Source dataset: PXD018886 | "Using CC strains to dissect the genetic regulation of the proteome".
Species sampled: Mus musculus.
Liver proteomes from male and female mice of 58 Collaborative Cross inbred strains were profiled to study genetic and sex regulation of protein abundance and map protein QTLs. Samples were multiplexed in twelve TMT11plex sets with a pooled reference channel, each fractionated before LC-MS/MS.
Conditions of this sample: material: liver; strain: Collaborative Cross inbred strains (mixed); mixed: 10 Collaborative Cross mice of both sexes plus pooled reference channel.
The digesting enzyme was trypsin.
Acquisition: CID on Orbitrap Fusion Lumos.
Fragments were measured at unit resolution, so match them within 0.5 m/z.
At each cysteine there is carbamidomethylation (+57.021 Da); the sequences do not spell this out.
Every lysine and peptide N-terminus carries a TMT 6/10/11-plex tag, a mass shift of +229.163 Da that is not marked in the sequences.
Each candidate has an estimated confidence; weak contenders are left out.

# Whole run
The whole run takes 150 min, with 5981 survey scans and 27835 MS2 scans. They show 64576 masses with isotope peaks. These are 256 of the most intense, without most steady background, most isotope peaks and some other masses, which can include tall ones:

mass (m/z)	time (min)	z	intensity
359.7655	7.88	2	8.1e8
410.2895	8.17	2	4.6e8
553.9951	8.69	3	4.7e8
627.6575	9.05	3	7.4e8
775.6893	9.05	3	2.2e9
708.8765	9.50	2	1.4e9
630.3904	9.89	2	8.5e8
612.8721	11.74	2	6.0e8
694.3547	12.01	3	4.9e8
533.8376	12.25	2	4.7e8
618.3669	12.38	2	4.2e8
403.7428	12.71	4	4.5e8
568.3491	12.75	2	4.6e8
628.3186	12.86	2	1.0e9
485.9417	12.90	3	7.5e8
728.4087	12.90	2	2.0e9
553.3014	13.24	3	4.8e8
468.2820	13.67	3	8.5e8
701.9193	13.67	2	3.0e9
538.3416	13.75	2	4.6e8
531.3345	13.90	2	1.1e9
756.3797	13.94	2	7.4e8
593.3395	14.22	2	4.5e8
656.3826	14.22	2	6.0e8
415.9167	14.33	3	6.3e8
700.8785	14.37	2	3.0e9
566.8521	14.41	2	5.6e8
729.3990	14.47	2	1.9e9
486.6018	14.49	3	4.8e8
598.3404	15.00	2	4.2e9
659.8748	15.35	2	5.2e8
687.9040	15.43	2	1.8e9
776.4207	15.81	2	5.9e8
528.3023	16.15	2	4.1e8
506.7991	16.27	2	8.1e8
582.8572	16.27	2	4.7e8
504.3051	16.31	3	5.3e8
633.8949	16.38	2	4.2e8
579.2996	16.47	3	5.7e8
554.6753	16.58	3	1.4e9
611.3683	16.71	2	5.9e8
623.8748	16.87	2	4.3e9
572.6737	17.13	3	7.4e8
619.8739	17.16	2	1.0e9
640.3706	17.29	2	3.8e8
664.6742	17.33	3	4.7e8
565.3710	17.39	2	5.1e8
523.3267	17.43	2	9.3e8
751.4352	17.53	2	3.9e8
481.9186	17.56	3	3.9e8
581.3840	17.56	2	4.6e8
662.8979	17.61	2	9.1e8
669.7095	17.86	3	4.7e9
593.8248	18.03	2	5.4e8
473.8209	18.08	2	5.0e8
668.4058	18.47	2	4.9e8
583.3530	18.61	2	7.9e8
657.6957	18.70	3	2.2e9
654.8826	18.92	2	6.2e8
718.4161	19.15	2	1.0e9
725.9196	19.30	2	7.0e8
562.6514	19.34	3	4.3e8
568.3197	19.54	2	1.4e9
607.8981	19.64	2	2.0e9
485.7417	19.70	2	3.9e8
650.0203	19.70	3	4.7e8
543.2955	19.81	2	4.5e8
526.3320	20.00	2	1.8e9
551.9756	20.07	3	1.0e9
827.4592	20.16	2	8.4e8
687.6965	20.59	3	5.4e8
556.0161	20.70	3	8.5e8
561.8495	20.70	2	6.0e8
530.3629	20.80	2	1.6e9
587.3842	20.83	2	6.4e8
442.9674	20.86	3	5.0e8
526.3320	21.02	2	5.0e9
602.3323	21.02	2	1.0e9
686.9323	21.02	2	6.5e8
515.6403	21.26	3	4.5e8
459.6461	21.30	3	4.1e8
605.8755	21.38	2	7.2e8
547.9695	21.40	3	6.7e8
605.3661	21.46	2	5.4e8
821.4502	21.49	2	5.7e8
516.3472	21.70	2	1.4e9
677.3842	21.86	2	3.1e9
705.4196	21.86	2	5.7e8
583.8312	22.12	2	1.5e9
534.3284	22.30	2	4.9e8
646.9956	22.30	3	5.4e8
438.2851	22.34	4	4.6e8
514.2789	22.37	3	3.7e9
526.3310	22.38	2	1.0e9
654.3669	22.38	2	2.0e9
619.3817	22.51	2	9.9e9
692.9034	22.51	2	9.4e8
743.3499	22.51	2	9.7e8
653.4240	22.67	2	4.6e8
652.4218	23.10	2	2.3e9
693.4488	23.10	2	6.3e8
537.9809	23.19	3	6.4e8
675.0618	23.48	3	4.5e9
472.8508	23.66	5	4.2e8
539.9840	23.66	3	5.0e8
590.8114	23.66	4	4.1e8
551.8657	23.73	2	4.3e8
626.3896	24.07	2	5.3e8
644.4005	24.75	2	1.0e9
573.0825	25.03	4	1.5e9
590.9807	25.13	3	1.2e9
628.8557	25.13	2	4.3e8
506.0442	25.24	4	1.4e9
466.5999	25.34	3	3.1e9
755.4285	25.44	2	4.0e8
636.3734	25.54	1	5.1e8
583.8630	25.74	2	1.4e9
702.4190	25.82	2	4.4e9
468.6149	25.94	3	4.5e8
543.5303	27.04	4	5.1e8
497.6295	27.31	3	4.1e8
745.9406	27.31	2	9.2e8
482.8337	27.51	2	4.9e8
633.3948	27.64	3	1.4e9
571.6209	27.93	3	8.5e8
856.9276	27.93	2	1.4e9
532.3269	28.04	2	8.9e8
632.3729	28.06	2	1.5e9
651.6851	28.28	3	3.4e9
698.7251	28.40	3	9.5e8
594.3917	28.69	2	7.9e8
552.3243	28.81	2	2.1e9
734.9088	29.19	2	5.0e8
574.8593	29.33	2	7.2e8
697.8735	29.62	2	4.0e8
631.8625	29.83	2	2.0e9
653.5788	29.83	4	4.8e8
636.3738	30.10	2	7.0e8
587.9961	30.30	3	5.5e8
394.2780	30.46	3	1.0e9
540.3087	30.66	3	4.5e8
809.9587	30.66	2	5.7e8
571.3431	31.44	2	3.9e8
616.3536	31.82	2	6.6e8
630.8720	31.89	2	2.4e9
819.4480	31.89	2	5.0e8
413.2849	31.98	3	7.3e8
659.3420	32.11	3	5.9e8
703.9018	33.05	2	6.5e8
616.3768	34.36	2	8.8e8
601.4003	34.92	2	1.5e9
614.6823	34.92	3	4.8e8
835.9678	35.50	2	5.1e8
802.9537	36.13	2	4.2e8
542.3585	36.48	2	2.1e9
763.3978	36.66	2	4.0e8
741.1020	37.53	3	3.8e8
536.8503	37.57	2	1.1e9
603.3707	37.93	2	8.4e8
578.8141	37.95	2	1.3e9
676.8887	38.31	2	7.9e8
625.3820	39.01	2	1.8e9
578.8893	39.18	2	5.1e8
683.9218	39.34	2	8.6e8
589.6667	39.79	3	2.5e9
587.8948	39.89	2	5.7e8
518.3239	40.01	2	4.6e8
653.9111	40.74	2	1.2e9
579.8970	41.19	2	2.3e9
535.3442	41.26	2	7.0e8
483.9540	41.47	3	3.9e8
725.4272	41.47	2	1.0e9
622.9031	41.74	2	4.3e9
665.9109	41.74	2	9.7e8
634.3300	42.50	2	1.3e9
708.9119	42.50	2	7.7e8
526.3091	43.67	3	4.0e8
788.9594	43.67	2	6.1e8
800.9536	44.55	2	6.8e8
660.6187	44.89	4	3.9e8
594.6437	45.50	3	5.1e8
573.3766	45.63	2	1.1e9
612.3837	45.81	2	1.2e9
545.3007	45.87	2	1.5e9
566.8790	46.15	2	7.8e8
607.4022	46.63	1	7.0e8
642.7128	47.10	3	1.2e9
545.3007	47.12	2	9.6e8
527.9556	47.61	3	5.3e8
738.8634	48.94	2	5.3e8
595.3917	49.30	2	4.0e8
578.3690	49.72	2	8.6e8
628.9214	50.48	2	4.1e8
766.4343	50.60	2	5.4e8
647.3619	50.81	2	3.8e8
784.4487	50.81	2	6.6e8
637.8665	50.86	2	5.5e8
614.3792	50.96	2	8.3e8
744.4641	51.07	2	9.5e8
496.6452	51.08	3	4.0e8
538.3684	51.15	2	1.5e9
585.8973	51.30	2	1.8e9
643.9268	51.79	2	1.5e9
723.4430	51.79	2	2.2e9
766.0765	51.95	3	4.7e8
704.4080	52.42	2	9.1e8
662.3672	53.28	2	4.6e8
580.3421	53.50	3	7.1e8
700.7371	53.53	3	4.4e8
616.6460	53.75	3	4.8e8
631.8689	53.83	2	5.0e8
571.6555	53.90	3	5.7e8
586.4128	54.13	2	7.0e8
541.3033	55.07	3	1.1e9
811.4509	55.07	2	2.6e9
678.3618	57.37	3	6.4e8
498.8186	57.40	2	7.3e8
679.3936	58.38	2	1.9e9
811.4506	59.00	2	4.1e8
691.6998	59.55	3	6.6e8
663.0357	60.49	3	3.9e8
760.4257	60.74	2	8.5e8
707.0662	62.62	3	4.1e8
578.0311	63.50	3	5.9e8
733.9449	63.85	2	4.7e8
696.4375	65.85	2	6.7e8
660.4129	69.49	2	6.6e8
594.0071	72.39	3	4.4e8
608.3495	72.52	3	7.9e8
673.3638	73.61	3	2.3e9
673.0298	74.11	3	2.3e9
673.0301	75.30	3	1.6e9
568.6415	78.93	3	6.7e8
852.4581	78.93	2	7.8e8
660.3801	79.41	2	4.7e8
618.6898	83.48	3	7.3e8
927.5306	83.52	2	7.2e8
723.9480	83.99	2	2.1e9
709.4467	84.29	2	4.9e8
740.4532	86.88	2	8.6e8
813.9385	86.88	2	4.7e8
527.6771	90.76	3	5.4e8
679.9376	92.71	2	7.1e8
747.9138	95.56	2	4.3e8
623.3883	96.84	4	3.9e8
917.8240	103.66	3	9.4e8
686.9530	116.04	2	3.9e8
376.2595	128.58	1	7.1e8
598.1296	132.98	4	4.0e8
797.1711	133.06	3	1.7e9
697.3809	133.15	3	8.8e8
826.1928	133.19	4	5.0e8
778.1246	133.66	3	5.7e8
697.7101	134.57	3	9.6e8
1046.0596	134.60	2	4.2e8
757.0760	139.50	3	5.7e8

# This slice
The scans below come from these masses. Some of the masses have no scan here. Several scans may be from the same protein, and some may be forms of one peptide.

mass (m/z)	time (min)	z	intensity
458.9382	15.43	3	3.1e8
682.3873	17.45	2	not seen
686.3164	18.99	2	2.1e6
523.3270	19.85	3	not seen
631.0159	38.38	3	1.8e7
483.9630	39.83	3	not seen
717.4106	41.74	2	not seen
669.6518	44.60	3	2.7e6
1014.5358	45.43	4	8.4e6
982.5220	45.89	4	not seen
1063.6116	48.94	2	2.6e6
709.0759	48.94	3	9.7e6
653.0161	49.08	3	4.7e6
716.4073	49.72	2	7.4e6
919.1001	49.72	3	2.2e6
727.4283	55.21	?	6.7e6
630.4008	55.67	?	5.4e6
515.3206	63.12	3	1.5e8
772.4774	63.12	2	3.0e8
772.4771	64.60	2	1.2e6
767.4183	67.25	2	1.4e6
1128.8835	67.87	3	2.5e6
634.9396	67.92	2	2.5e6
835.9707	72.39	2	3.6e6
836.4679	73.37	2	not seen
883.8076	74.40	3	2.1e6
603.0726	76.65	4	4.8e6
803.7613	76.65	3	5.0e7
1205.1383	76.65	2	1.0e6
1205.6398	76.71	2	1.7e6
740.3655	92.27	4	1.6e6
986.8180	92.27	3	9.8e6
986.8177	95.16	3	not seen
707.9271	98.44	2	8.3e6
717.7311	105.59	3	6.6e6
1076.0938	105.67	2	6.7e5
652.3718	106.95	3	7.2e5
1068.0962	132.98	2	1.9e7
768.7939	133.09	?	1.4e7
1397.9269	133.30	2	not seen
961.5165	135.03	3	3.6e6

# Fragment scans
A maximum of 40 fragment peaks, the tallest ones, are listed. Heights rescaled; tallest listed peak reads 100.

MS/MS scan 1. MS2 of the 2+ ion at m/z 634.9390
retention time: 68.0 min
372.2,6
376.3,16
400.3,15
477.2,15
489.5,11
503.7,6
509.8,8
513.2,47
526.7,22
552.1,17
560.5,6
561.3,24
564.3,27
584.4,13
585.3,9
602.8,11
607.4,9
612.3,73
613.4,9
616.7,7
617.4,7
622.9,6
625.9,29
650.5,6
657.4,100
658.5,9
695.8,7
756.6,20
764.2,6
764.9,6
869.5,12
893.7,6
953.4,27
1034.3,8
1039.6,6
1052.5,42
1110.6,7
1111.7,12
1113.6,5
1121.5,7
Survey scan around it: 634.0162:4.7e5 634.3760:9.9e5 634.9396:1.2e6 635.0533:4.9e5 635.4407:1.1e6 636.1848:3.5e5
Sequence: GLLVPALK (0.99)
Source protein: Son of sevenless homolog 1 (Sos1, Q62245)
Ions assigned:
372.2,a(2)
376.3,y(1)
400.3,b(2)
489.5,y(2)
513.2,b(3)
560.5,y(3)
584.4,a(4)
612.3,b(4)
613.4,b(4) 13C
625.9,precursor-H2O++
657.4,y(4)
658.5,y(4) 13C
756.6,y(5)
869.5,y(6)
893.7,b(7)

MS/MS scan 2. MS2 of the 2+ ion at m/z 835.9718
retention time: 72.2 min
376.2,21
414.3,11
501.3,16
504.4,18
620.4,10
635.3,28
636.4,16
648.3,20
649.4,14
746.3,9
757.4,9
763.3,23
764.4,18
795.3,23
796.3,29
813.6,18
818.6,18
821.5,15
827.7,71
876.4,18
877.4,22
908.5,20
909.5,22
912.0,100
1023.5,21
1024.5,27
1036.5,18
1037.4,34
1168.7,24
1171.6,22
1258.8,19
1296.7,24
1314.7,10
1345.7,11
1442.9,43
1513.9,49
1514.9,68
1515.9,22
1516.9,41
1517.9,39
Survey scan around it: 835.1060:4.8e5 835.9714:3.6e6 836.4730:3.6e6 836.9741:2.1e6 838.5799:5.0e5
Sequence: PSSFFLQMQK (0.99)
Source protein: Cordon-bleu protein-like 1 (Cobll1, Q3UMF0)
Ions assigned:
376.2,y(1)
414.3,b(2)
501.3,b(3)
504.4,y(2)
620.4,a(4) or y(8)-H2O++
635.3,y(3)
648.3,b(4)
746.3,y(4)-NH3
763.3,y(4)
795.3,b(5)
876.4,y(5)
908.5,b(6)
1023.5,y(6)
1036.5,b(7)

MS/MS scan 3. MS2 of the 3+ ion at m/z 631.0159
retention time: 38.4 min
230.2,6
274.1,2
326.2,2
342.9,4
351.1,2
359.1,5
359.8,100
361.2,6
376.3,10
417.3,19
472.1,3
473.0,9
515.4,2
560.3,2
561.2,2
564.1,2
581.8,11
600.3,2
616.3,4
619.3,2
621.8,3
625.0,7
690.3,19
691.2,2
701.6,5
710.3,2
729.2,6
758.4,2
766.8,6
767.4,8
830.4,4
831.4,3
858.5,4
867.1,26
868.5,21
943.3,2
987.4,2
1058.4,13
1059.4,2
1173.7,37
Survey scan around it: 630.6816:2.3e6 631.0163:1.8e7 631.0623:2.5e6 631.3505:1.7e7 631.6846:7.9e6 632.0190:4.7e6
Sequence: ELQETLDDWRK (0.99)
Source protein: Ubiquitin-like modifier-activating enzyme 7 (Uba7, Q9DBK7)
Ions assigned:
359.8,y(3)++
376.3,y(1)
417.3,y(4)++
581.8,y(7)++
600.3,b(3)
625.0,precursor-H2O+++
710.3,y(9)++
729.2,b(4)
766.8,y(10)++
830.4,b(5)
943.3,b(6)
1058.4,b(7)
1059.4,b(7) 13C
1173.7,b(8)

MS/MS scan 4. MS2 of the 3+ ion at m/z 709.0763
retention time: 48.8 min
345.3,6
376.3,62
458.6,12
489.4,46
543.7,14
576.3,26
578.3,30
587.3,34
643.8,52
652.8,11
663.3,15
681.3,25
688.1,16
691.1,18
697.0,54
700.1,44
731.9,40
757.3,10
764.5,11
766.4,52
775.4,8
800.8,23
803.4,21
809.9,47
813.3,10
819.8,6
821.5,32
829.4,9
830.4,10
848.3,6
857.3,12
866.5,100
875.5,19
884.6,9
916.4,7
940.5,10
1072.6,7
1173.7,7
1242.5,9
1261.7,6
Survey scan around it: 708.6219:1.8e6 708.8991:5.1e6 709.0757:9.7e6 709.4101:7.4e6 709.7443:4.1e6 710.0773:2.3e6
Sequence: TGSLQLSSTSIGTSSLK (0.99)
Source protein: Cordon-bleu protein-like 1 (Cobll1, Q3UMF0)
Ions assigned:
376.3,y(1)
489.4,y(2)
543.7,b(9)-H2O++
576.3,y(3)
587.3,b(10)-H2O++
643.8,b(11)-H2O++
652.8,b(11)++
663.3,y(4)
681.3,b(12)++
731.9,b(13)++
764.5,y(5)
766.4,b(14)-H2O++
775.4,b(14)++
803.4,y(6)-H2O
809.9,b(15)-H2O++
821.5,y(6)
829.4,b(6)
866.5,b(16)-H2O++
875.5,b(16)++
916.4,b(7)
1173.7,b(10)-H2O

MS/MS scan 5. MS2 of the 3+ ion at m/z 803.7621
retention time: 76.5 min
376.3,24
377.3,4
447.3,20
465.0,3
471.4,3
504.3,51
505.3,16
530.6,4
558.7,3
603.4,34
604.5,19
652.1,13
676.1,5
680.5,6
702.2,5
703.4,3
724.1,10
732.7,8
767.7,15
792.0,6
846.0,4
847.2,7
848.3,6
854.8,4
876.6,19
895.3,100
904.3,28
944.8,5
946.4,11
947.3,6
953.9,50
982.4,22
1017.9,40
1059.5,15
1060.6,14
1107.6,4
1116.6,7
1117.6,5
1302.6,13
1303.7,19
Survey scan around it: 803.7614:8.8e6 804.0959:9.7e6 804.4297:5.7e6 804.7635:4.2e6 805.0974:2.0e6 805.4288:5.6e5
Sequence: AAVDCTVLGWGSCTVVGAK (0.99)
Source protein: Alcohol dehydrogenase 4 (Class II), pi polypeptide (Adh4, Q496S1)
Ions assigned:
376.3,y(1)
377.3,y(1) 13C
447.3,y(2)
471.4,b(3)
504.3,y(3)
505.3,y(3) 13C
558.7,b(9)++
603.4,y(4)
652.1,b(10)++
676.1,y(11)++
680.5,b(11)++
724.1,b(12)++ or y(12)-NH3++
732.7,y(12)++
847.2,b(6)
895.3,b(15)-H2O++
904.3,b(15)++
946.4,b(7)
947.3,b(7) 13C
953.9,b(16)++
982.4,b(17)++
1017.9,b(18)++
1059.5,b(8)
1107.6,y(9)
1116.6,b(9)
1117.6,b(9) 13C
1302.6,b(10)

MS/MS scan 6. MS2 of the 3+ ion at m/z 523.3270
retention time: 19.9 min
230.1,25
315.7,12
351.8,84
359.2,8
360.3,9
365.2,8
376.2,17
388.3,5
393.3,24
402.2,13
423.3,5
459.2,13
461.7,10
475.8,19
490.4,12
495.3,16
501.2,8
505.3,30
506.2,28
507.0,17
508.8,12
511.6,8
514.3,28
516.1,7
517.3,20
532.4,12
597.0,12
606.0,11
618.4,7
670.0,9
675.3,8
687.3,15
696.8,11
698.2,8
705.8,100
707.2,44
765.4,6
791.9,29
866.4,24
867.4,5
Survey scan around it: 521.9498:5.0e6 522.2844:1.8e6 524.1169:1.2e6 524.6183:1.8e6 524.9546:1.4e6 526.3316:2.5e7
Sequence: KDTFLEK (0.99)
Source protein: Intermembrane lipid transfer protein VPS13C (Vps13c, Q8BX70)
Ions assigned:
351.8,b(2)++
359.2,y(1)-NH3
376.2,y(1)
402.2,b(3)++
475.8,b(4)++
505.3,y(2)
517.3,precursor-H2O+++
532.4,b(5)++
597.0,b(6)++
618.4,y(3)
765.4,y(4)
866.4,y(5)
867.4,y(5) 13C

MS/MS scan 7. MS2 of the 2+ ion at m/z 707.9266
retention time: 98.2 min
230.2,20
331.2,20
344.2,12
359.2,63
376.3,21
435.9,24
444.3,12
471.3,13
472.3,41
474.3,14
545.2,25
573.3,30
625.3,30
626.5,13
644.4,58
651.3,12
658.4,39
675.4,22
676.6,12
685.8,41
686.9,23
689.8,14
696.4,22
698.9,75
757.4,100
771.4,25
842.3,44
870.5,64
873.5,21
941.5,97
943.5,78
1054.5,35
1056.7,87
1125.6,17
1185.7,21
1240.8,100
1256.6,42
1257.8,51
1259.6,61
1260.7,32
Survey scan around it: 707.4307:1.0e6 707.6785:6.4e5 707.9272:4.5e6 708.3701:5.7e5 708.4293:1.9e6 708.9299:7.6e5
Sequence: ELTALLAIADR (0.99)
Source protein: Apolipoprotein L 9b (Apol9b, Q8C7I4)
Ions assigned:
331.2,a(1)
344.2,y(3)-NH3
359.2,b(1)
444.3,a(2)
472.3,b(2)
474.3,y(4)
545.2,y(5)
573.3,b(3)
644.4,b(4)
658.4,y(6)
698.9,precursor-H2O++
757.4,b(5)
771.4,y(7)
842.3,y(8)
870.5,b(6)
941.5,b(7)
943.5,y(9)
1054.5,b(8)
1056.7,y(10)
1125.6,b(9)
1240.8,b(10)

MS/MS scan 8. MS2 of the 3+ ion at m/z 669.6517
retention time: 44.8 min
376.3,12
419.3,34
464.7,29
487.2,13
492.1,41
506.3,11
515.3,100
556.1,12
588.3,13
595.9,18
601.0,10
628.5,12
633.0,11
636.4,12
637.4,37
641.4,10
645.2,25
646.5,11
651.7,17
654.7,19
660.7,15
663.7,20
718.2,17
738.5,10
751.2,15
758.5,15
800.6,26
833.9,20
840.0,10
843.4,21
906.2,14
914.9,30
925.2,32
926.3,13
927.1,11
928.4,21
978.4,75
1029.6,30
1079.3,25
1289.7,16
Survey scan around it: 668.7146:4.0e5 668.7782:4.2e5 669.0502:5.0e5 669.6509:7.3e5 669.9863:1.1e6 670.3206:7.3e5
Sequence: APASLCVTPYPEPSEC (0.90)
Source protein: Valine--tRNA ligase (Vars1, Q9Z1Q9)
Ions assigned:
492.1,y(4)
506.3,b(8)-H2O++
515.3,b(8)++
636.4,b(10)-H2O++
641.4,a(5)
645.2,b(10)++
663.7,precursor-H2O+++
718.2,y(6)
758.5,b(12)++
906.2,b(15)-H2O++
914.9,b(15)++
928.4,b(7)
978.4,y(8)
1029.6,b(8)
1079.3,y(9)
1289.7,b(10)

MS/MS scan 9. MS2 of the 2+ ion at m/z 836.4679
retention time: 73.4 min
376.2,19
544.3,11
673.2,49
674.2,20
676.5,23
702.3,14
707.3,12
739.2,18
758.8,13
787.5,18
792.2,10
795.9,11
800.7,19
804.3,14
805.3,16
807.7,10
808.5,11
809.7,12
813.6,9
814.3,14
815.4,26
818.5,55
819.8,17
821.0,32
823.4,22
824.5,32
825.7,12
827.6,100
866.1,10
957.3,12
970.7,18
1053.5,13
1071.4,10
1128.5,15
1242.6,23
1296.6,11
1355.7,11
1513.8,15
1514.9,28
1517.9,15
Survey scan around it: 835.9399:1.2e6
Sequence: SINGTFFGGWK (0.99)
Source protein: Alcohol dehydrogenase 4 (Class II), pi polypeptide (Adh4, Q496S1)
Ions assigned:
376.2,y(1)
544.3,b(3) or y(2)-H2O
676.5,y(4)
702.3,b(5)
823.4,y(5)
827.6,precursor-H2O++
1053.5,b(8)
1071.4,y(7)
1128.5,y(8)
1242.6,y(9)
1296.6,b(10)
1355.7,y(10)

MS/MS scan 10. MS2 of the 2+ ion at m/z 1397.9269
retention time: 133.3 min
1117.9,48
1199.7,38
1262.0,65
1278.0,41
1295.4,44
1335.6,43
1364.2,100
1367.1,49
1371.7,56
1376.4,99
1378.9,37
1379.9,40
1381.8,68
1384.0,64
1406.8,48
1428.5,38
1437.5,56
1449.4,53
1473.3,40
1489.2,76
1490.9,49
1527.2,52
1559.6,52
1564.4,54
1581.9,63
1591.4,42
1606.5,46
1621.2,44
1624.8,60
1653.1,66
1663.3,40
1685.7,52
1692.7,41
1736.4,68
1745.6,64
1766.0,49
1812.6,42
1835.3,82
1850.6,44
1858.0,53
Sequence: no reliable match

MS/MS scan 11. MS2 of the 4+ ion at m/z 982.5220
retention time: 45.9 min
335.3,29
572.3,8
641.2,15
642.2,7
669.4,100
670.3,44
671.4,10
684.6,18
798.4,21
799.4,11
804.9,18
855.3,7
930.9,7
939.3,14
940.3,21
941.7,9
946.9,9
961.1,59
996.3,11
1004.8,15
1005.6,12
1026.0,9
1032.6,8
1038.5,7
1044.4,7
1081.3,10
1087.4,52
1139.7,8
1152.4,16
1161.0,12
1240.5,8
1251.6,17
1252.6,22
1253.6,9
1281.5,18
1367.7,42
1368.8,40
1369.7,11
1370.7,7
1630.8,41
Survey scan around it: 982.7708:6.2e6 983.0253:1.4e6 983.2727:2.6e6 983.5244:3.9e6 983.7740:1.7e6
Sequence: LQQQQQQQQPGQGTAEPSQPSGPTVASLEPPVK (0.60); or anything else (0.40)
Source protein: Pleckstrin homology-like domain family A member 1 (Phlda1, Q62392), if the peptide is right
Ions assigned:
335.3,y(4)++
572.3,y(3)
669.4,y(4)
670.3,y(4) 13C
798.4,y(5)
799.4,y(5) 13C
804.9,y(14)++
855.3,b(5)
1004.8,b(16)++
1087.4,b(18)-H2O++
1139.7,y(21)++
1161.0,b(19)++
1252.6,b(21)++
1281.5,b(22)++
1367.7,b(9)
1368.8,b(9) 13C

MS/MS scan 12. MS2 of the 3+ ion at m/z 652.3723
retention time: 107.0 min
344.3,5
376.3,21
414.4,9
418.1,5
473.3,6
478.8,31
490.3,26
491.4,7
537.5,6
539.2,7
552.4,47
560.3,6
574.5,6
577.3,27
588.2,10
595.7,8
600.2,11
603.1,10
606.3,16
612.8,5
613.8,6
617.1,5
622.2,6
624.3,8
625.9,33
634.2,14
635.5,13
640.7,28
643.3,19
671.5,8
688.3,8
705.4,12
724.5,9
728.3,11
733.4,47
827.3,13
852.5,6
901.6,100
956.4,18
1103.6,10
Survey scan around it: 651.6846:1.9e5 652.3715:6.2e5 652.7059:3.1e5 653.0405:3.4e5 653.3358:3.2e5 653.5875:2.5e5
Sequence: TINAVVEFFQSNK (0.99)
Source protein: Intermembrane lipid transfer protein VPS13C (Vps13c, Q8BX70)
Ions assigned:
376.3,y(1)
414.4,b(6)++
473.3,y(2)-NH3
478.8,b(7)++
490.3,y(2)
491.4,y(2) 13C
552.4,b(8)++
560.3,y(3)-NH3
577.3,y(3)
625.9,b(9)++
688.3,y(4)-NH3
705.4,y(4)
724.5,b(11)-H2O++
728.3,b(5)
733.4,b(11)++
852.5,y(5)
956.4,b(7)
1103.6,b(8)

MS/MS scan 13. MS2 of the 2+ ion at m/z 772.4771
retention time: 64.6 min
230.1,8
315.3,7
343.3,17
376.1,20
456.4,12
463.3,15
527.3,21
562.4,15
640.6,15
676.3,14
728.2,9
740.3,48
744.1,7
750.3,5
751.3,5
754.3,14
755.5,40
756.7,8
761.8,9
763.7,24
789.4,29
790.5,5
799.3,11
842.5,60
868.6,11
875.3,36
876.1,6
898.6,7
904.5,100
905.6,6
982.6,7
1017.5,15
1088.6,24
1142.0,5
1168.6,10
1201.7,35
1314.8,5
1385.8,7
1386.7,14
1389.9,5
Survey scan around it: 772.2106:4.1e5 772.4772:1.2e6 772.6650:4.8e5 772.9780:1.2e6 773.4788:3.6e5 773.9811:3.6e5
Sequence: IIAIDINGEK (0.99)
Source protein: Alcohol dehydrogenase 4 (Class II), pi polypeptide (Adh4, Q496S1)
Ions assigned:
315.3,a(1)
343.3,b(1)
376.1,y(1)
456.4,b(2)
527.3,b(3)
562.4,y(3)
640.6,b(4)
676.3,y(4)
755.5,b(5)
763.7,precursor-H2O++
789.4,y(5)
790.5,y(5) 13C
868.6,b(6)
904.5,y(6)
905.6,y(6) 13C
982.6,b(7)
1017.5,y(7)
1088.6,y(8)
1168.6,b(9)
1201.7,y(9)

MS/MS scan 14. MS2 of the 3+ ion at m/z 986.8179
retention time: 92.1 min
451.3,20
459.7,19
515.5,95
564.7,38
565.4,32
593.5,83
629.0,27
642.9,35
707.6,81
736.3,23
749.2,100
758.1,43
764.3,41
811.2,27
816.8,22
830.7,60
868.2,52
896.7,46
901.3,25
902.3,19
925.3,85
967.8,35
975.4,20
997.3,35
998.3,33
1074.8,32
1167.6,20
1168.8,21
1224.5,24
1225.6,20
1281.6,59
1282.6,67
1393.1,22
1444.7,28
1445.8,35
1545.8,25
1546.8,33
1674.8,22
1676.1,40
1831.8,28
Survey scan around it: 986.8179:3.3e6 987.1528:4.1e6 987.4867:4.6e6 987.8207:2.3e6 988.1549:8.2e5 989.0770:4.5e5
Sequence: SQVGYHQVGVETYGGGIWSTWFDR (0.99)
Source protein: Aspartyl aminopeptidase (Dnpep, Q9Z2W0)
Ions assigned:
451.3,b(6)++
515.5,b(7)++
564.7,b(8)++
593.5,b(9)++
642.9,b(10)++
707.6,b(11)++
736.3,a(5)
758.1,b(12)++
764.3,b(5)
811.2,y(6)
868.2,b(14)++
896.7,b(15)++
901.3,b(6)
902.3,b(6) 13C
925.3,b(16)++
997.3,y(7)
1074.8,b(18)++
1167.6,y(9) or b(9)-H2O
1168.8,b(20)++
1224.5,y(10)
1225.6,y(10) 13C
1281.6,y(11)
1393.1,b(23)++
1444.7,y(12)
1545.8,y(13)
1674.8,y(14)
1831.8,b(16)-NH3

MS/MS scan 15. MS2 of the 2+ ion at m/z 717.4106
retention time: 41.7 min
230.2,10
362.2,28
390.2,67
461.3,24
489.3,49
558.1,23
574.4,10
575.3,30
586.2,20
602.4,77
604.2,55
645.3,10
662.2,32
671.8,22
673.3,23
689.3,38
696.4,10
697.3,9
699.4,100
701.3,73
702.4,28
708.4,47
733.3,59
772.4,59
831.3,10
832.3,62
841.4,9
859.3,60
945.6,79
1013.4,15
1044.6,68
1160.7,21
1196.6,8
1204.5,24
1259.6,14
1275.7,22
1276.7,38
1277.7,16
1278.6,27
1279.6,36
Sequence: CVLVASPGFVR (0.99)
Source protein: Protein pelota homolog (Pelo, Q80X73)
Ions assigned:
362.2,a(1)
390.2,b(1)
461.3,a(2)
489.3,b(2)
558.1,y(5)-NH3
574.4,a(3)
575.3,y(5)
602.4,b(3)
645.3,y(6)-NH3
662.2,y(6)
673.3,a(4)
701.3,b(4)
702.4,b(4) 13C
708.4,precursor-H2O++
733.3,y(7)
772.4,b(5)
832.3,y(8)
841.4,b(6)-H2O
859.3,b(6)
945.6,y(9)
1013.4,b(8)
1044.6,y(10)
1160.7,b(9)
1259.6,b(10)

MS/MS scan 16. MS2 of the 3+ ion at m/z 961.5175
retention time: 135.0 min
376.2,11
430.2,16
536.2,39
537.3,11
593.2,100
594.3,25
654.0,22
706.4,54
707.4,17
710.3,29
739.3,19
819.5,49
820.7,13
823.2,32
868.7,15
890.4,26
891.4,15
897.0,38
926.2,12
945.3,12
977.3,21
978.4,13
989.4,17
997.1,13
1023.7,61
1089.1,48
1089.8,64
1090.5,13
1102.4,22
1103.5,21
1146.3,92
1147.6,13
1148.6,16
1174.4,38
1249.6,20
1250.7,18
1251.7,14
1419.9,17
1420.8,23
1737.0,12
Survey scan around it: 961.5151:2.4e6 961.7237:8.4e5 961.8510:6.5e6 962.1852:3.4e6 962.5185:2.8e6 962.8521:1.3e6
Sequence: VTPGSTCAVFGLGCVGLSAIIGCK (0.99)
Source protein: Alcohol dehydrogenase 4 (Class II), pi polypeptide (Adh4, Q496S1)
Ions assigned:
376.2,y(1)
430.2,b(2)
536.2,y(2)
537.3,y(2) 13C
593.2,y(3)
594.3,y(3) 13C
654.0,b(11)++
706.4,y(4)
707.4,y(4) 13C
710.3,b(12)++
739.3,b(13)++
819.5,y(5)
820.7,y(5) 13C
868.7,b(15)++
890.4,y(6)
891.4,y(6) 13C
897.0,b(16)++
997.1,b(18)++
1023.7,b(19)-H2O++
1089.1,b(20)++
1090.5,y(8)
1102.4,b(9)
1147.6,y(9)
1174.4,b(22)++
1249.6,b(10)
1250.7,b(10) 13C

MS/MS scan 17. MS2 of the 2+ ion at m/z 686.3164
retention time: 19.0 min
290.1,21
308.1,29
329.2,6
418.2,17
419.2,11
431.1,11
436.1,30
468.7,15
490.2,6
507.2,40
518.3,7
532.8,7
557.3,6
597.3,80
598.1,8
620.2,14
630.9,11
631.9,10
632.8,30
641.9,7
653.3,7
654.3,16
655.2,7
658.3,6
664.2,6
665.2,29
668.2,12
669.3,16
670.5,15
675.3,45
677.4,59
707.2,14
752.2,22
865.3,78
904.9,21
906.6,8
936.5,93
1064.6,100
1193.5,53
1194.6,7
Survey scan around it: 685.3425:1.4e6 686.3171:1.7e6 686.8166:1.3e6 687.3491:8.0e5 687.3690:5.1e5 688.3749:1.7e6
Sequence: CQFSLAQEC (0.99)
Source protein: Coatomer subunit beta' (Copb2, O55029)
Ions assigned:
290.1,y(2)-H2O
308.1,y(2)
436.1,y(3)
490.2,a(2)
507.2,y(4)
518.3,b(2)
620.2,y(5)
665.2,b(3)
677.4,precursor-H2O++
707.2,y(6)
752.2,b(4)
865.3,b(5)
936.5,b(6)
1064.6,b(7)
1193.5,b(8)
1194.6,b(8) 13C

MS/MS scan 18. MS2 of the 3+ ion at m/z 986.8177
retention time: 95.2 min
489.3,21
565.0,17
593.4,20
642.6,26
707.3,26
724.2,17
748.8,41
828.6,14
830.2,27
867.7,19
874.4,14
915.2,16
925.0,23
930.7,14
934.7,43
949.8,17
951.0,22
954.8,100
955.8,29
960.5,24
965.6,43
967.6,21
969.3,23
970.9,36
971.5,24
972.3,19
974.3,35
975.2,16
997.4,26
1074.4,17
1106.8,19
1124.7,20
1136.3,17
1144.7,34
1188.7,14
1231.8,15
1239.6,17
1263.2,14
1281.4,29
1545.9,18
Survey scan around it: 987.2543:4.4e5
Same precursor as scan 14, but 3 min later. The peaks in common include scan 14's b(8)++, b(9)++, b(16)++, b(18)++, y(7), y(11) and y(13).
Sequence: SQVGYHQVGVETYGGGIWSTWFDR (0.90)
Source protein: Aspartyl aminopeptidase (Dnpep, Q9Z2W0)
Ions assigned:
565.0,b(8)++
593.4,b(9)++
707.3,b(11)++ or y(5)-NH3
724.2,y(5)
748.8,b(12)-H2O++
925.0,b(16)++
965.6,y(17)++
997.4,y(7)
1074.4,b(18)++
1281.4,y(11)
1545.9,y(13)

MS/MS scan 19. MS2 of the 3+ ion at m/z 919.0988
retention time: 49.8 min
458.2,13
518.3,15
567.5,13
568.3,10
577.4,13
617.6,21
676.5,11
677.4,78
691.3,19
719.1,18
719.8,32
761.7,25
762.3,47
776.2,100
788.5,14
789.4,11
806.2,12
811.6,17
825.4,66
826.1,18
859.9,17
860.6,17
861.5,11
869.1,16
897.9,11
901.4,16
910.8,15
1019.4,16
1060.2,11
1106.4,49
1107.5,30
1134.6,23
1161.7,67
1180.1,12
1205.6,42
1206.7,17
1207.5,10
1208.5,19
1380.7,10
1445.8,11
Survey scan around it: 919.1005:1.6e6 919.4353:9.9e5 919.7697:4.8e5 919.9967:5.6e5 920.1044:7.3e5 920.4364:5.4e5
Sequence: YMN[Deamidated]GHSDVVM[Oxidation]GLVSVNSDDLNSR (0.75); or anything else (0.25)
Source protein: Cystathionine gamma-lyase (Cth, Q8VCN5), if the peptide is right
Ions assigned:
518.3,b(7)++
617.6,b(9)++
719.1,y(6) or b(11)++
762.3,y(14)++
776.2,b(12)++
788.5,y(22)+++ or y(7)-H2O
806.2,y(7)
811.6,y(15)++
825.4,b(13)++
859.9,b(14)-H2O++
869.1,b(14)++
1019.4,y(9)
1106.4,y(10)
1107.5,y(10) 13C
1205.6,y(11)
1206.7,y(11) 13C
1380.7,b(10)

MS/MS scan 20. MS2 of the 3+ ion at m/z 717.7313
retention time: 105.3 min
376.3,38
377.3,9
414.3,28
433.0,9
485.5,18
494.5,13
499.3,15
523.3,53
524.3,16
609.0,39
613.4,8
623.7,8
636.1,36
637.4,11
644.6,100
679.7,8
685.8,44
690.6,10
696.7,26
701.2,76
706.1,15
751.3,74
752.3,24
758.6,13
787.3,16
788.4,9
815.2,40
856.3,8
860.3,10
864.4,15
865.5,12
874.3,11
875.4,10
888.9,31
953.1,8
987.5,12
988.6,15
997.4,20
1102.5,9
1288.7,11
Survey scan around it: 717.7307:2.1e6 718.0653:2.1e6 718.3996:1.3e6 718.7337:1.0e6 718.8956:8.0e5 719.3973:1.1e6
Sequence: ALPFESINDAIDLM[Oxidation]K (0.99)
Source protein: Alcohol dehydrogenase 4 (Class II), pi polypeptide (Adh4, Q496S1)
Ions assigned:
376.3,y(1)
377.3,y(1) 13C
414.3,b(2)
485.5,b(7)-H2O++
494.5,b(7)++
523.3,y(2)
524.3,y(2) 13C
609.0,b(9)++
636.1,y(3)
644.6,b(10)++
701.2,b(11)++
751.3,y(4)
752.3,y(4) 13C
758.6,b(12)++
787.3,b(5)
788.4,b(5) 13C
815.2,b(13)++
856.3,b(6)-H2O
860.3,y(13)-H2O++
864.4,y(5)
874.3,b(6)
888.9,b(14)++
987.5,b(7)

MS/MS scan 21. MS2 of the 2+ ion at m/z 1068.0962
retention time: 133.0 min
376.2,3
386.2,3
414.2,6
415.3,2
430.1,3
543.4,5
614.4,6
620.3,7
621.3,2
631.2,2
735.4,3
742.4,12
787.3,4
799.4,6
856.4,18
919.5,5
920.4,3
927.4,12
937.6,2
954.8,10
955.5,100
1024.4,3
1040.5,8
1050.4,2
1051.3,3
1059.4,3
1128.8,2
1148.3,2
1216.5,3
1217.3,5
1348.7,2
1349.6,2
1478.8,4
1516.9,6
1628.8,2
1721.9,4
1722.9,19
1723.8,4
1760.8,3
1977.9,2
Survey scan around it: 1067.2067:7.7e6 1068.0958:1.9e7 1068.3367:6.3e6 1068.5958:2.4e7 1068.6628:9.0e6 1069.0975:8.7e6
Relative to scan 20, the neutral mass is about 15.99 Da lighter. The peaks in common include that scan's b(2), b(5) and y(1). Shifted by that mass: that scan's y(3) to 620.3, y(4) to 735.4.
Sequence: ALPFESINDAIDLMK (0.99)
Source protein: Alcohol dehydrogenase 4 (Class II), pi polypeptide (Adh4, Q496S1)
Ions assigned:
376.2,y(1)
386.2,a(2)
414.2,b(2)
415.3,b(2) 13C
620.3,y(3)
621.3,y(3) 13C
735.4,y(4)
787.3,b(5)
856.4,b(6)-H2O
919.5,y(6)
1216.5,b(9)
1348.7,y(10)
1628.8,b(13)
1721.9,y(13)

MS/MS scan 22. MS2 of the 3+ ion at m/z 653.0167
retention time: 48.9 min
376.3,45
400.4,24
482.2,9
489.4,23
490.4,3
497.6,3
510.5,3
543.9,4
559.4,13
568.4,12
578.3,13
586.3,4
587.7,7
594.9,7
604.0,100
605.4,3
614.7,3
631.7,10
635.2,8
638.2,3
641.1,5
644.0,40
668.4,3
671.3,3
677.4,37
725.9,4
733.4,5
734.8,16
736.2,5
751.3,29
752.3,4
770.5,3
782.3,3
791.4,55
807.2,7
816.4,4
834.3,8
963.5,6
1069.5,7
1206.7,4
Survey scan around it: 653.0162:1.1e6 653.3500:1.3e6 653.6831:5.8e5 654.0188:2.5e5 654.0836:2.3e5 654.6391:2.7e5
Sequence: AVPSSYEGDAFDLK (0.99)
Source protein: Intermembrane lipid transfer protein VPS13C (Vps13c, Q8BX70)
Ions assigned:
376.3,y(1)
400.4,b(2)
482.2,b(7)++
489.4,y(2)
490.4,y(2) 13C
559.4,b(9)-H2O++
568.4,b(9)++
594.9,b(10)-H2O++
604.0,b(10)++
644.0,y(9)++
668.4,b(11)-H2O++
671.3,b(5)
677.4,b(11)++
725.9,b(12)-H2O++
733.4,y(4)-H2O
734.8,b(12)++
751.3,y(4)
752.3,y(4) 13C
770.5,y(12)-H2O++
791.4,b(13)++
816.4,b(6)-H2O
834.3,b(6)
963.5,b(7)
1206.7,b(10)

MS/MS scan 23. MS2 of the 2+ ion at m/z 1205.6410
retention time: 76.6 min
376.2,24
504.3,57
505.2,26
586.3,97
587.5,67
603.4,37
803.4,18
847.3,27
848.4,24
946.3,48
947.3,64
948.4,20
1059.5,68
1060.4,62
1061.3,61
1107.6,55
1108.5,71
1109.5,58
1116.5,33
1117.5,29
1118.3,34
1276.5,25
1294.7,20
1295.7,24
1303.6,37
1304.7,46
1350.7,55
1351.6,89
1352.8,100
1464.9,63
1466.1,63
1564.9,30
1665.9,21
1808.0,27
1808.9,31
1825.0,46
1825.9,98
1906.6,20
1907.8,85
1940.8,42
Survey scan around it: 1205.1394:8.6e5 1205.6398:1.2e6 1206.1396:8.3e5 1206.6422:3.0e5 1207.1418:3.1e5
Sequence: AAVDCTVLGWGSCTVVGAK selected as M+1 (0.99)
Source protein: Alcohol dehydrogenase 4 (Class II), pi polypeptide (Adh4, Q496S1)
Ions assigned:
376.2,y(1)
504.3,y(3)
505.2,y(3) 13C
586.3,b(4)
603.4,y(4)
803.4,y(6)
847.3,b(6)
946.3,b(7)
1059.5,b(8)
1107.6,y(9)
1116.5,b(9)
1117.5,b(9) 13C
1350.7,y(11)

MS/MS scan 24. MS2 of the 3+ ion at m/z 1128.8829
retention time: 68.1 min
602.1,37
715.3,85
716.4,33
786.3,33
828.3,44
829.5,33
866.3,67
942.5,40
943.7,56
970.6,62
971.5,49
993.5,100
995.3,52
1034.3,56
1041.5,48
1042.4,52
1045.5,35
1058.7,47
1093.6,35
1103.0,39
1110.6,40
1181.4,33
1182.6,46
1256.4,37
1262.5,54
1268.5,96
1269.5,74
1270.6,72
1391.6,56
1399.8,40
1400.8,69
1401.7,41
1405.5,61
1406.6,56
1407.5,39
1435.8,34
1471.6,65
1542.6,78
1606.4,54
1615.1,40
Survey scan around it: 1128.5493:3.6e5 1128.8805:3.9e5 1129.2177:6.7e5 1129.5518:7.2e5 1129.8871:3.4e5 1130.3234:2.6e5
Sequence: no reliable match

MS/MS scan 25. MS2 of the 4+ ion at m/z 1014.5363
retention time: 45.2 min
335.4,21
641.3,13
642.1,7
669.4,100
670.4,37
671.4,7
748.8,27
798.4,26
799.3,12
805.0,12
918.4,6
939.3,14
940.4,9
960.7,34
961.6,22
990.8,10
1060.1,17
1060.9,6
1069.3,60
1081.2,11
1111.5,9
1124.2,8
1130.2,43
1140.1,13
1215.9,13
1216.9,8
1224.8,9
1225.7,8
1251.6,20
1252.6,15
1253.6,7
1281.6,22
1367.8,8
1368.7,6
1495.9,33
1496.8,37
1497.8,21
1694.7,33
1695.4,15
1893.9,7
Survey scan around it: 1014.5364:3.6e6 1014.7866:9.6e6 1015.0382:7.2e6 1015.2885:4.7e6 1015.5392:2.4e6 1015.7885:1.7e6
Sequence: QLQQQQQQQQPGQGTAEPSQPSGPTVASLEPPVK (0.60); or anything else (0.40)
Source protein: Pleckstrin homology-like domain family A member 1 (Phlda1, Q62392), if the peptide is right
Ions assigned:
335.4,y(4)++
669.4,y(4)
670.4,y(4) 13C
798.4,y(5)
799.3,y(5) 13C
960.7,y(17)++
1069.3,y(8)
1111.5,b(7)
1215.9,b(20)-H2O++ or b(20)-NH3++
1224.8,b(20)++
1251.6,y(10)-H2O
1252.6,y(10)-H2O 13C
1367.8,b(9)
1368.7,b(9) 13C
1495.9,b(10)
1496.8,b(10) 13C

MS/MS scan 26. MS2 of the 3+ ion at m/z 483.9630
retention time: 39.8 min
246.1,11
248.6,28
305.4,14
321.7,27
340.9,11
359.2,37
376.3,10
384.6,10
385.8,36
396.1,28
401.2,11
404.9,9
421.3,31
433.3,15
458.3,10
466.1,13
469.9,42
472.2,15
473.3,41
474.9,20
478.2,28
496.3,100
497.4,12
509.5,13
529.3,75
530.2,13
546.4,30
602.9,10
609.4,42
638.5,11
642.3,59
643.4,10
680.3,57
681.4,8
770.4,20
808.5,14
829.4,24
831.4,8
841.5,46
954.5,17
Sequence: VEALQAIHLAR (0.99)
Source protein: Peroxisome assembly protein 26 (Pex26, Q8BGI5)
Ions assigned:
246.1,y(2)
248.6,y(4)++
305.4,y(5)++
340.9,y(6)++
359.2,y(3)
385.8,b(5)++
404.9,y(7)++
421.3,b(6)++
458.3,b(2)
496.3,y(4)
497.4,y(4) 13C
529.3,b(3)
530.2,b(3) 13C
546.4,b(8)++
602.9,b(9)++
609.4,y(5)
638.5,b(10)++
642.3,b(4)
643.4,b(4) 13C
680.3,y(6)
681.4,y(6) 13C
770.4,b(5)
808.5,y(7)
841.5,b(6)
954.5,b(7)

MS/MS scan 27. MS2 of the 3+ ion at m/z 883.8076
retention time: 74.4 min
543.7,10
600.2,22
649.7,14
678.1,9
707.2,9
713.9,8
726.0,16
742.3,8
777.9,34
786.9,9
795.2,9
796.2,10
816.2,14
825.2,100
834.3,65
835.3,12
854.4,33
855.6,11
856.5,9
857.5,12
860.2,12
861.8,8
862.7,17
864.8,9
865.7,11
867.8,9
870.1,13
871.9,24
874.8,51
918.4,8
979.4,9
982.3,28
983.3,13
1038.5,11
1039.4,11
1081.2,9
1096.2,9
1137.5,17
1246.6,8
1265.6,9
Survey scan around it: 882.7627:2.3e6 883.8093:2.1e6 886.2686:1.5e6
Sequence: LSDQHYLLVGAGAIGCEM[Oxidation]LK (0.98)
Source protein: Ubiquitin-like modifier-activating enzyme 7 (Uba7, Q9DBK7)
Ions assigned:
543.7,b(7)++
713.9,b(11)++
726.0,y(12)++
742.3,b(12)++
777.9,b(13)++
834.3,b(14)++
854.4,b(15)-H2O++ or b(15)-NH3++
982.3,y(6)
983.3,y(6) 13C
1081.2,b(18)++
1137.5,b(19)++

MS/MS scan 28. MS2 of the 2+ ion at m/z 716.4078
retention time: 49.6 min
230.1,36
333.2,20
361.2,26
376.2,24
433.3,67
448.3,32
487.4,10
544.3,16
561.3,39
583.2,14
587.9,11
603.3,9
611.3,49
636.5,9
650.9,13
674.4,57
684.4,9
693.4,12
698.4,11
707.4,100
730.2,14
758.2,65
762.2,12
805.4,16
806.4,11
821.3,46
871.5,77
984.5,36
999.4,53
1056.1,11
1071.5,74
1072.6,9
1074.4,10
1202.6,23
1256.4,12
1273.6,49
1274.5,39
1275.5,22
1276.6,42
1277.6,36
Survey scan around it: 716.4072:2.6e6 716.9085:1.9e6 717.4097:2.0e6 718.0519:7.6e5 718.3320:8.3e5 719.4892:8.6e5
Sequence: MSYFLQGK (0.99)
Source protein: Coatomer subunit beta' (Copb2, O55029)
Ions assigned:
333.2,a(1)
361.2,b(1)
376.2,y(1)
433.3,y(2)
448.3,b(2)
544.3,y(3)-NH3
561.3,y(3)
583.2,a(3)
611.3,b(3)
674.4,y(4)
707.4,precursor-H2O++
758.2,b(4)
821.3,y(5)
871.5,b(5)
984.5,y(6)
999.4,b(6)
1071.5,y(7)
1072.6,y(7) 13C

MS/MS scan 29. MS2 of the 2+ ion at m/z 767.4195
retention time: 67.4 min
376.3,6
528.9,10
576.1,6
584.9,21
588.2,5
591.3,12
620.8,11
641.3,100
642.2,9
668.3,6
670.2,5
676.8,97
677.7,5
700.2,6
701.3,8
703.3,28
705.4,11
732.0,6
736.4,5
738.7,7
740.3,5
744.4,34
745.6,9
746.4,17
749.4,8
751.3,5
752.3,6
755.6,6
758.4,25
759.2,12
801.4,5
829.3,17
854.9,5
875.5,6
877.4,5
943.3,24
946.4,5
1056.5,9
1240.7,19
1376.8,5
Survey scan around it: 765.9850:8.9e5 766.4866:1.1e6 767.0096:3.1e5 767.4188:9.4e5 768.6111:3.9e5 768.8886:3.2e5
Sequence: NMLLQNPQLAY (0.80); or anything else (0.20)
Source protein: Cleavage stimulation factor subunit 2 (Cstf2, Q8BIQ5) (or a close relative), if the peptide is right
Ions assigned:
588.2,b(3)
591.3,y(5)
701.3,b(4)
705.4,y(6)
758.4,precursor-H2O++
801.4,a(5)
829.3,b(5)
943.3,b(6)
946.4,y(8)

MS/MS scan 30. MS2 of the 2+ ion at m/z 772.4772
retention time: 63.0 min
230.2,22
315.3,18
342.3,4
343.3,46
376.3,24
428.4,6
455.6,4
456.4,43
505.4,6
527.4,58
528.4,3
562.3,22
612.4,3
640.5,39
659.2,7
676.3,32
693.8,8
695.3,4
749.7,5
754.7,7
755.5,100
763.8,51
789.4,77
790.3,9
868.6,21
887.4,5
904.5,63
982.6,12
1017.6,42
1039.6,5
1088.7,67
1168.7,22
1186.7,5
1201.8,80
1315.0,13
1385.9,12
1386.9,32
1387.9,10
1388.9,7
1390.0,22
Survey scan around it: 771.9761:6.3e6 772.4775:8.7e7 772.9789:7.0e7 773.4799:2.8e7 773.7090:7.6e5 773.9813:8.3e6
The same precursor as scan 13, but 2 min earlier. Recurring here: that scan's y(1), y(3), y(4), y(5), y(6), y(7), y(8) and y(9).
Sequence: IIAIDINGEK (0.99)
Source protein: Alcohol dehydrogenase 4 (Class II), pi polypeptide (Adh4, Q496S1)
Ions assigned:
315.3,a(1)
343.3,b(1)
376.3,y(1)
428.4,a(2)
456.4,b(2)
505.4,y(2)
527.4,b(3)
528.4,b(3) 13C
562.3,y(3)
612.4,a(4)
640.5,b(4)
676.3,y(4)
755.5,b(5)
763.8,precursor-H2O++
789.4,y(5)
790.3,y(5) 13C
868.6,b(6)
887.4,y(6)-NH3
904.5,y(6)
982.6,b(7)
1017.6,y(7)
1039.6,b(8)
1088.7,y(8)
1168.7,b(9)
1201.8,y(9)

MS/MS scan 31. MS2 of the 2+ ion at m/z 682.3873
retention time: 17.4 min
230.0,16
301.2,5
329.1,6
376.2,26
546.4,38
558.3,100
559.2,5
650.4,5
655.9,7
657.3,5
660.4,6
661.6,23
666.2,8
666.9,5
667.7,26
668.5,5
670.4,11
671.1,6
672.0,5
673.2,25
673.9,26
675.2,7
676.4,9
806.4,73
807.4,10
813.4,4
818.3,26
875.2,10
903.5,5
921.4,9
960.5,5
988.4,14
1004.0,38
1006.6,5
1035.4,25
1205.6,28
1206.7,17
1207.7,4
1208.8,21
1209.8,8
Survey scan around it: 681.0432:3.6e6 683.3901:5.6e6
Sequence: VNDMEGIK (0.99)
Source protein: Uncharacterized aarF domain-containing protein kinase 5 (Adck5, Q80V03)
Ions assigned:
301.2,a(1)
329.1,b(1)
376.2,y(1)
546.4,y(3)
558.3,b(3)
559.2,b(3) 13C
657.3,y(4)-H2O
671.1,b(4)-H2O
673.2,precursor-H2O++
675.2,y(4)
806.4,y(5)
807.4,y(5) 13C
818.3,b(5)
875.2,b(6)
903.5,y(6)-H2O
921.4,y(6)
960.5,a(7)
988.4,b(7)
1035.4,y(7)

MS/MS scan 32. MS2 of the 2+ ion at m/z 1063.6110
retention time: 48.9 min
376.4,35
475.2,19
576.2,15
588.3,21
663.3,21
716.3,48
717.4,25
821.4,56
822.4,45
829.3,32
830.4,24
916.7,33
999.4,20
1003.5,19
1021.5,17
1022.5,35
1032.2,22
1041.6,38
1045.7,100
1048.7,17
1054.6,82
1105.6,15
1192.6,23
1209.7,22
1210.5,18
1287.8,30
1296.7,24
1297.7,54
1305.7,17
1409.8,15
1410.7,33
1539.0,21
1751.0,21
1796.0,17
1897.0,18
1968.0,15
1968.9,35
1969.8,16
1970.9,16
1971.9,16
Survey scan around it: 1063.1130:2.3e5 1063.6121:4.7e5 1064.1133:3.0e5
Sequence: TGSLQLSSTSIGTSSLK selected as M+1 (0.80); or TGSLQ[Deamidated]LSSTSIGTSSLK (0.20)
Either deamidation, or the instrument picked a heavier isotope.
Source protein: Cordon-bleu protein-like 1 (Cobll1, Q3UMF0)
Ions assigned, taking the likeliest candidate:
376.4,y(1)
475.2,b(3)
576.2,y(3)
588.3,b(4)
663.3,y(4)
716.3,b(5)
717.4,b(5) 13C
821.4,y(6)
829.3,b(6)
916.7,b(7)
1003.5,b(8)
1021.5,y(8)
1105.6,y(9)-NH3
1192.6,y(10)-NH3
1209.7,y(10)
1210.5,y(10) 13C
1296.7,y(11)
1409.8,y(12)

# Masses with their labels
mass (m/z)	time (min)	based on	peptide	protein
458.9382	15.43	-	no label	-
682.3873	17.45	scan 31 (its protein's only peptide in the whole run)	VNDMEGIK	Adck5 (rests on one peptide)
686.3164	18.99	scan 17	CQFSLAQEC	Copb2
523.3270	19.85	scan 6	KDTFLEK	Vps13c
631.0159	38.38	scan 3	ELQETLDDWRK	Uba7
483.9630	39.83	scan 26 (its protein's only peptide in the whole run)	VEALQAIHLAR	Pex26 (rests on one peptide)
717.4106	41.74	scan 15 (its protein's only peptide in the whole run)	CVLVASPGFVR	Pelo (rests on one peptide)
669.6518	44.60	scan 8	APASLCVTPYPEPSEC	Vars1
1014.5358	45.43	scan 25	QLQQQQQQQQPGQGTAEPSQPSGPTVASLEPPVK (uncertain)	Phlda1, if the peptide is right
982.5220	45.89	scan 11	LQQQQQQQQPGQGTAEPSQPSGPTVASLEPPVK (uncertain)	Phlda1, if the peptide is right
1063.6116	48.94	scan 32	TGSLQLSSTSIGTSSLK selected as M+1 (uncertain)	Cobll1
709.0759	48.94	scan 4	TGSLQLSSTSIGTSSLK	Cobll1
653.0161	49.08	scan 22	AVPSSYEGDAFDLK	Vps13c
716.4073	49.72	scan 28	MSYFLQGK	Copb2
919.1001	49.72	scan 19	YMN[Deamidated]GHSDVVM[Oxidation]GLVSVNSDDLNSR (uncertain)	Cth, if the peptide is right
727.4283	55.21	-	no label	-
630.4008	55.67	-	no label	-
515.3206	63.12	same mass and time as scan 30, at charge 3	IIAIDINGEK	Adh4
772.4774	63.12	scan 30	IIAIDINGEK	Adh4
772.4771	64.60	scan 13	IIAIDINGEK	Adh4
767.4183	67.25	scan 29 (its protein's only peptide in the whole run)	NMLLQNPQLAY (uncertain)	Cstf2 (or a close relative), if the peptide is right (rests on one peptide)
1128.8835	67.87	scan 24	no label	-
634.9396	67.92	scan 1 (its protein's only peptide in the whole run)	GLLVPALK	Sos1 (rests on one peptide)
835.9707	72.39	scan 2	PSSFFLQMQK	Cobll1
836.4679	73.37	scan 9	SINGTFFGGWK	Adh4
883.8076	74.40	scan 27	LSDQHYLLVGAGAIGCEM[Oxidation]LK	Uba7
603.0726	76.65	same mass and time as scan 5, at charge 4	AAVDCTVLGWGSCTVVGAK	Adh4
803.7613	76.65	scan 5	AAVDCTVLGWGSCTVVGAK	Adh4
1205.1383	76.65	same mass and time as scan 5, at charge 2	AAVDCTVLGWGSCTVVGAK	Adh4
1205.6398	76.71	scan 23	AAVDCTVLGWGSCTVVGAK selected as M+1	Adh4
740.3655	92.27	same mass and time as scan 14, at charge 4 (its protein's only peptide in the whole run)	SQVGYHQVGVETYGGGIWSTWFDR	Dnpep (rests on one peptide)
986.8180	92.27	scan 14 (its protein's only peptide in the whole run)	SQVGYHQVGVETYGGGIWSTWFDR	Dnpep (rests on one peptide)
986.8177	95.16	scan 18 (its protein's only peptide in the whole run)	SQVGYHQVGVETYGGGIWSTWFDR	Dnpep (rests on one peptide)
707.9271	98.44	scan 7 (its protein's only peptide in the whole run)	ELTALLAIADR	Apol9b (rests on one peptide)
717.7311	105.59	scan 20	ALPFESINDAIDLM[Oxidation]K	Adh4
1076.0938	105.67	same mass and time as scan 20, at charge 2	ALPFESINDAIDLM[Oxidation]K	Adh4
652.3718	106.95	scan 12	TINAVVEFFQSNK	Vps13c
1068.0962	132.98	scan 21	ALPFESINDAIDLMK	Adh4
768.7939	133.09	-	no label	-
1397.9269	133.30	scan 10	no label	-
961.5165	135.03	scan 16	VTPGSTCAVFGLGCVGLSAIIGCK	Adh4

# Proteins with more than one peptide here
- Scans 2, 4 and 32: 2 peptides of Cordon-bleu protein-like 1 (Cobll1, Q3UMF0). These scans cover residues 382-398 and 946-955 of its 1273 residues.
- Scans 3 and 27: 2 peptides of Ubiquitin-like modifier-activating enzyme 7 (Uba7, Q9DBK7). These scans cover residues 417-436 and 754-764 of its 977 residues.
- Scans 5, 9, 13, 16, 20, 21, 23 and 30: 5 peptides of Alcohol dehydrogenase 4 (Class II), pi polypeptide (Adh4, Q496S1). These scans cover residues 194-217, 224-233, 282-300, 316-326 and 352-366 of its 377 residues.
- Scans 6, 12 and 22: 3 peptides of Intermembrane lipid transfer protein VPS13C (Vps13c, Q8BX70). These scans cover residues 179-185, 639-651 and 1584-1597 of its 3748 residues.
- Scans 17 and 28: 2 peptides of Coatomer subunit beta' (Copb2, O55029). These scans cover residues 681-689 and 730-737 of its 905 residues.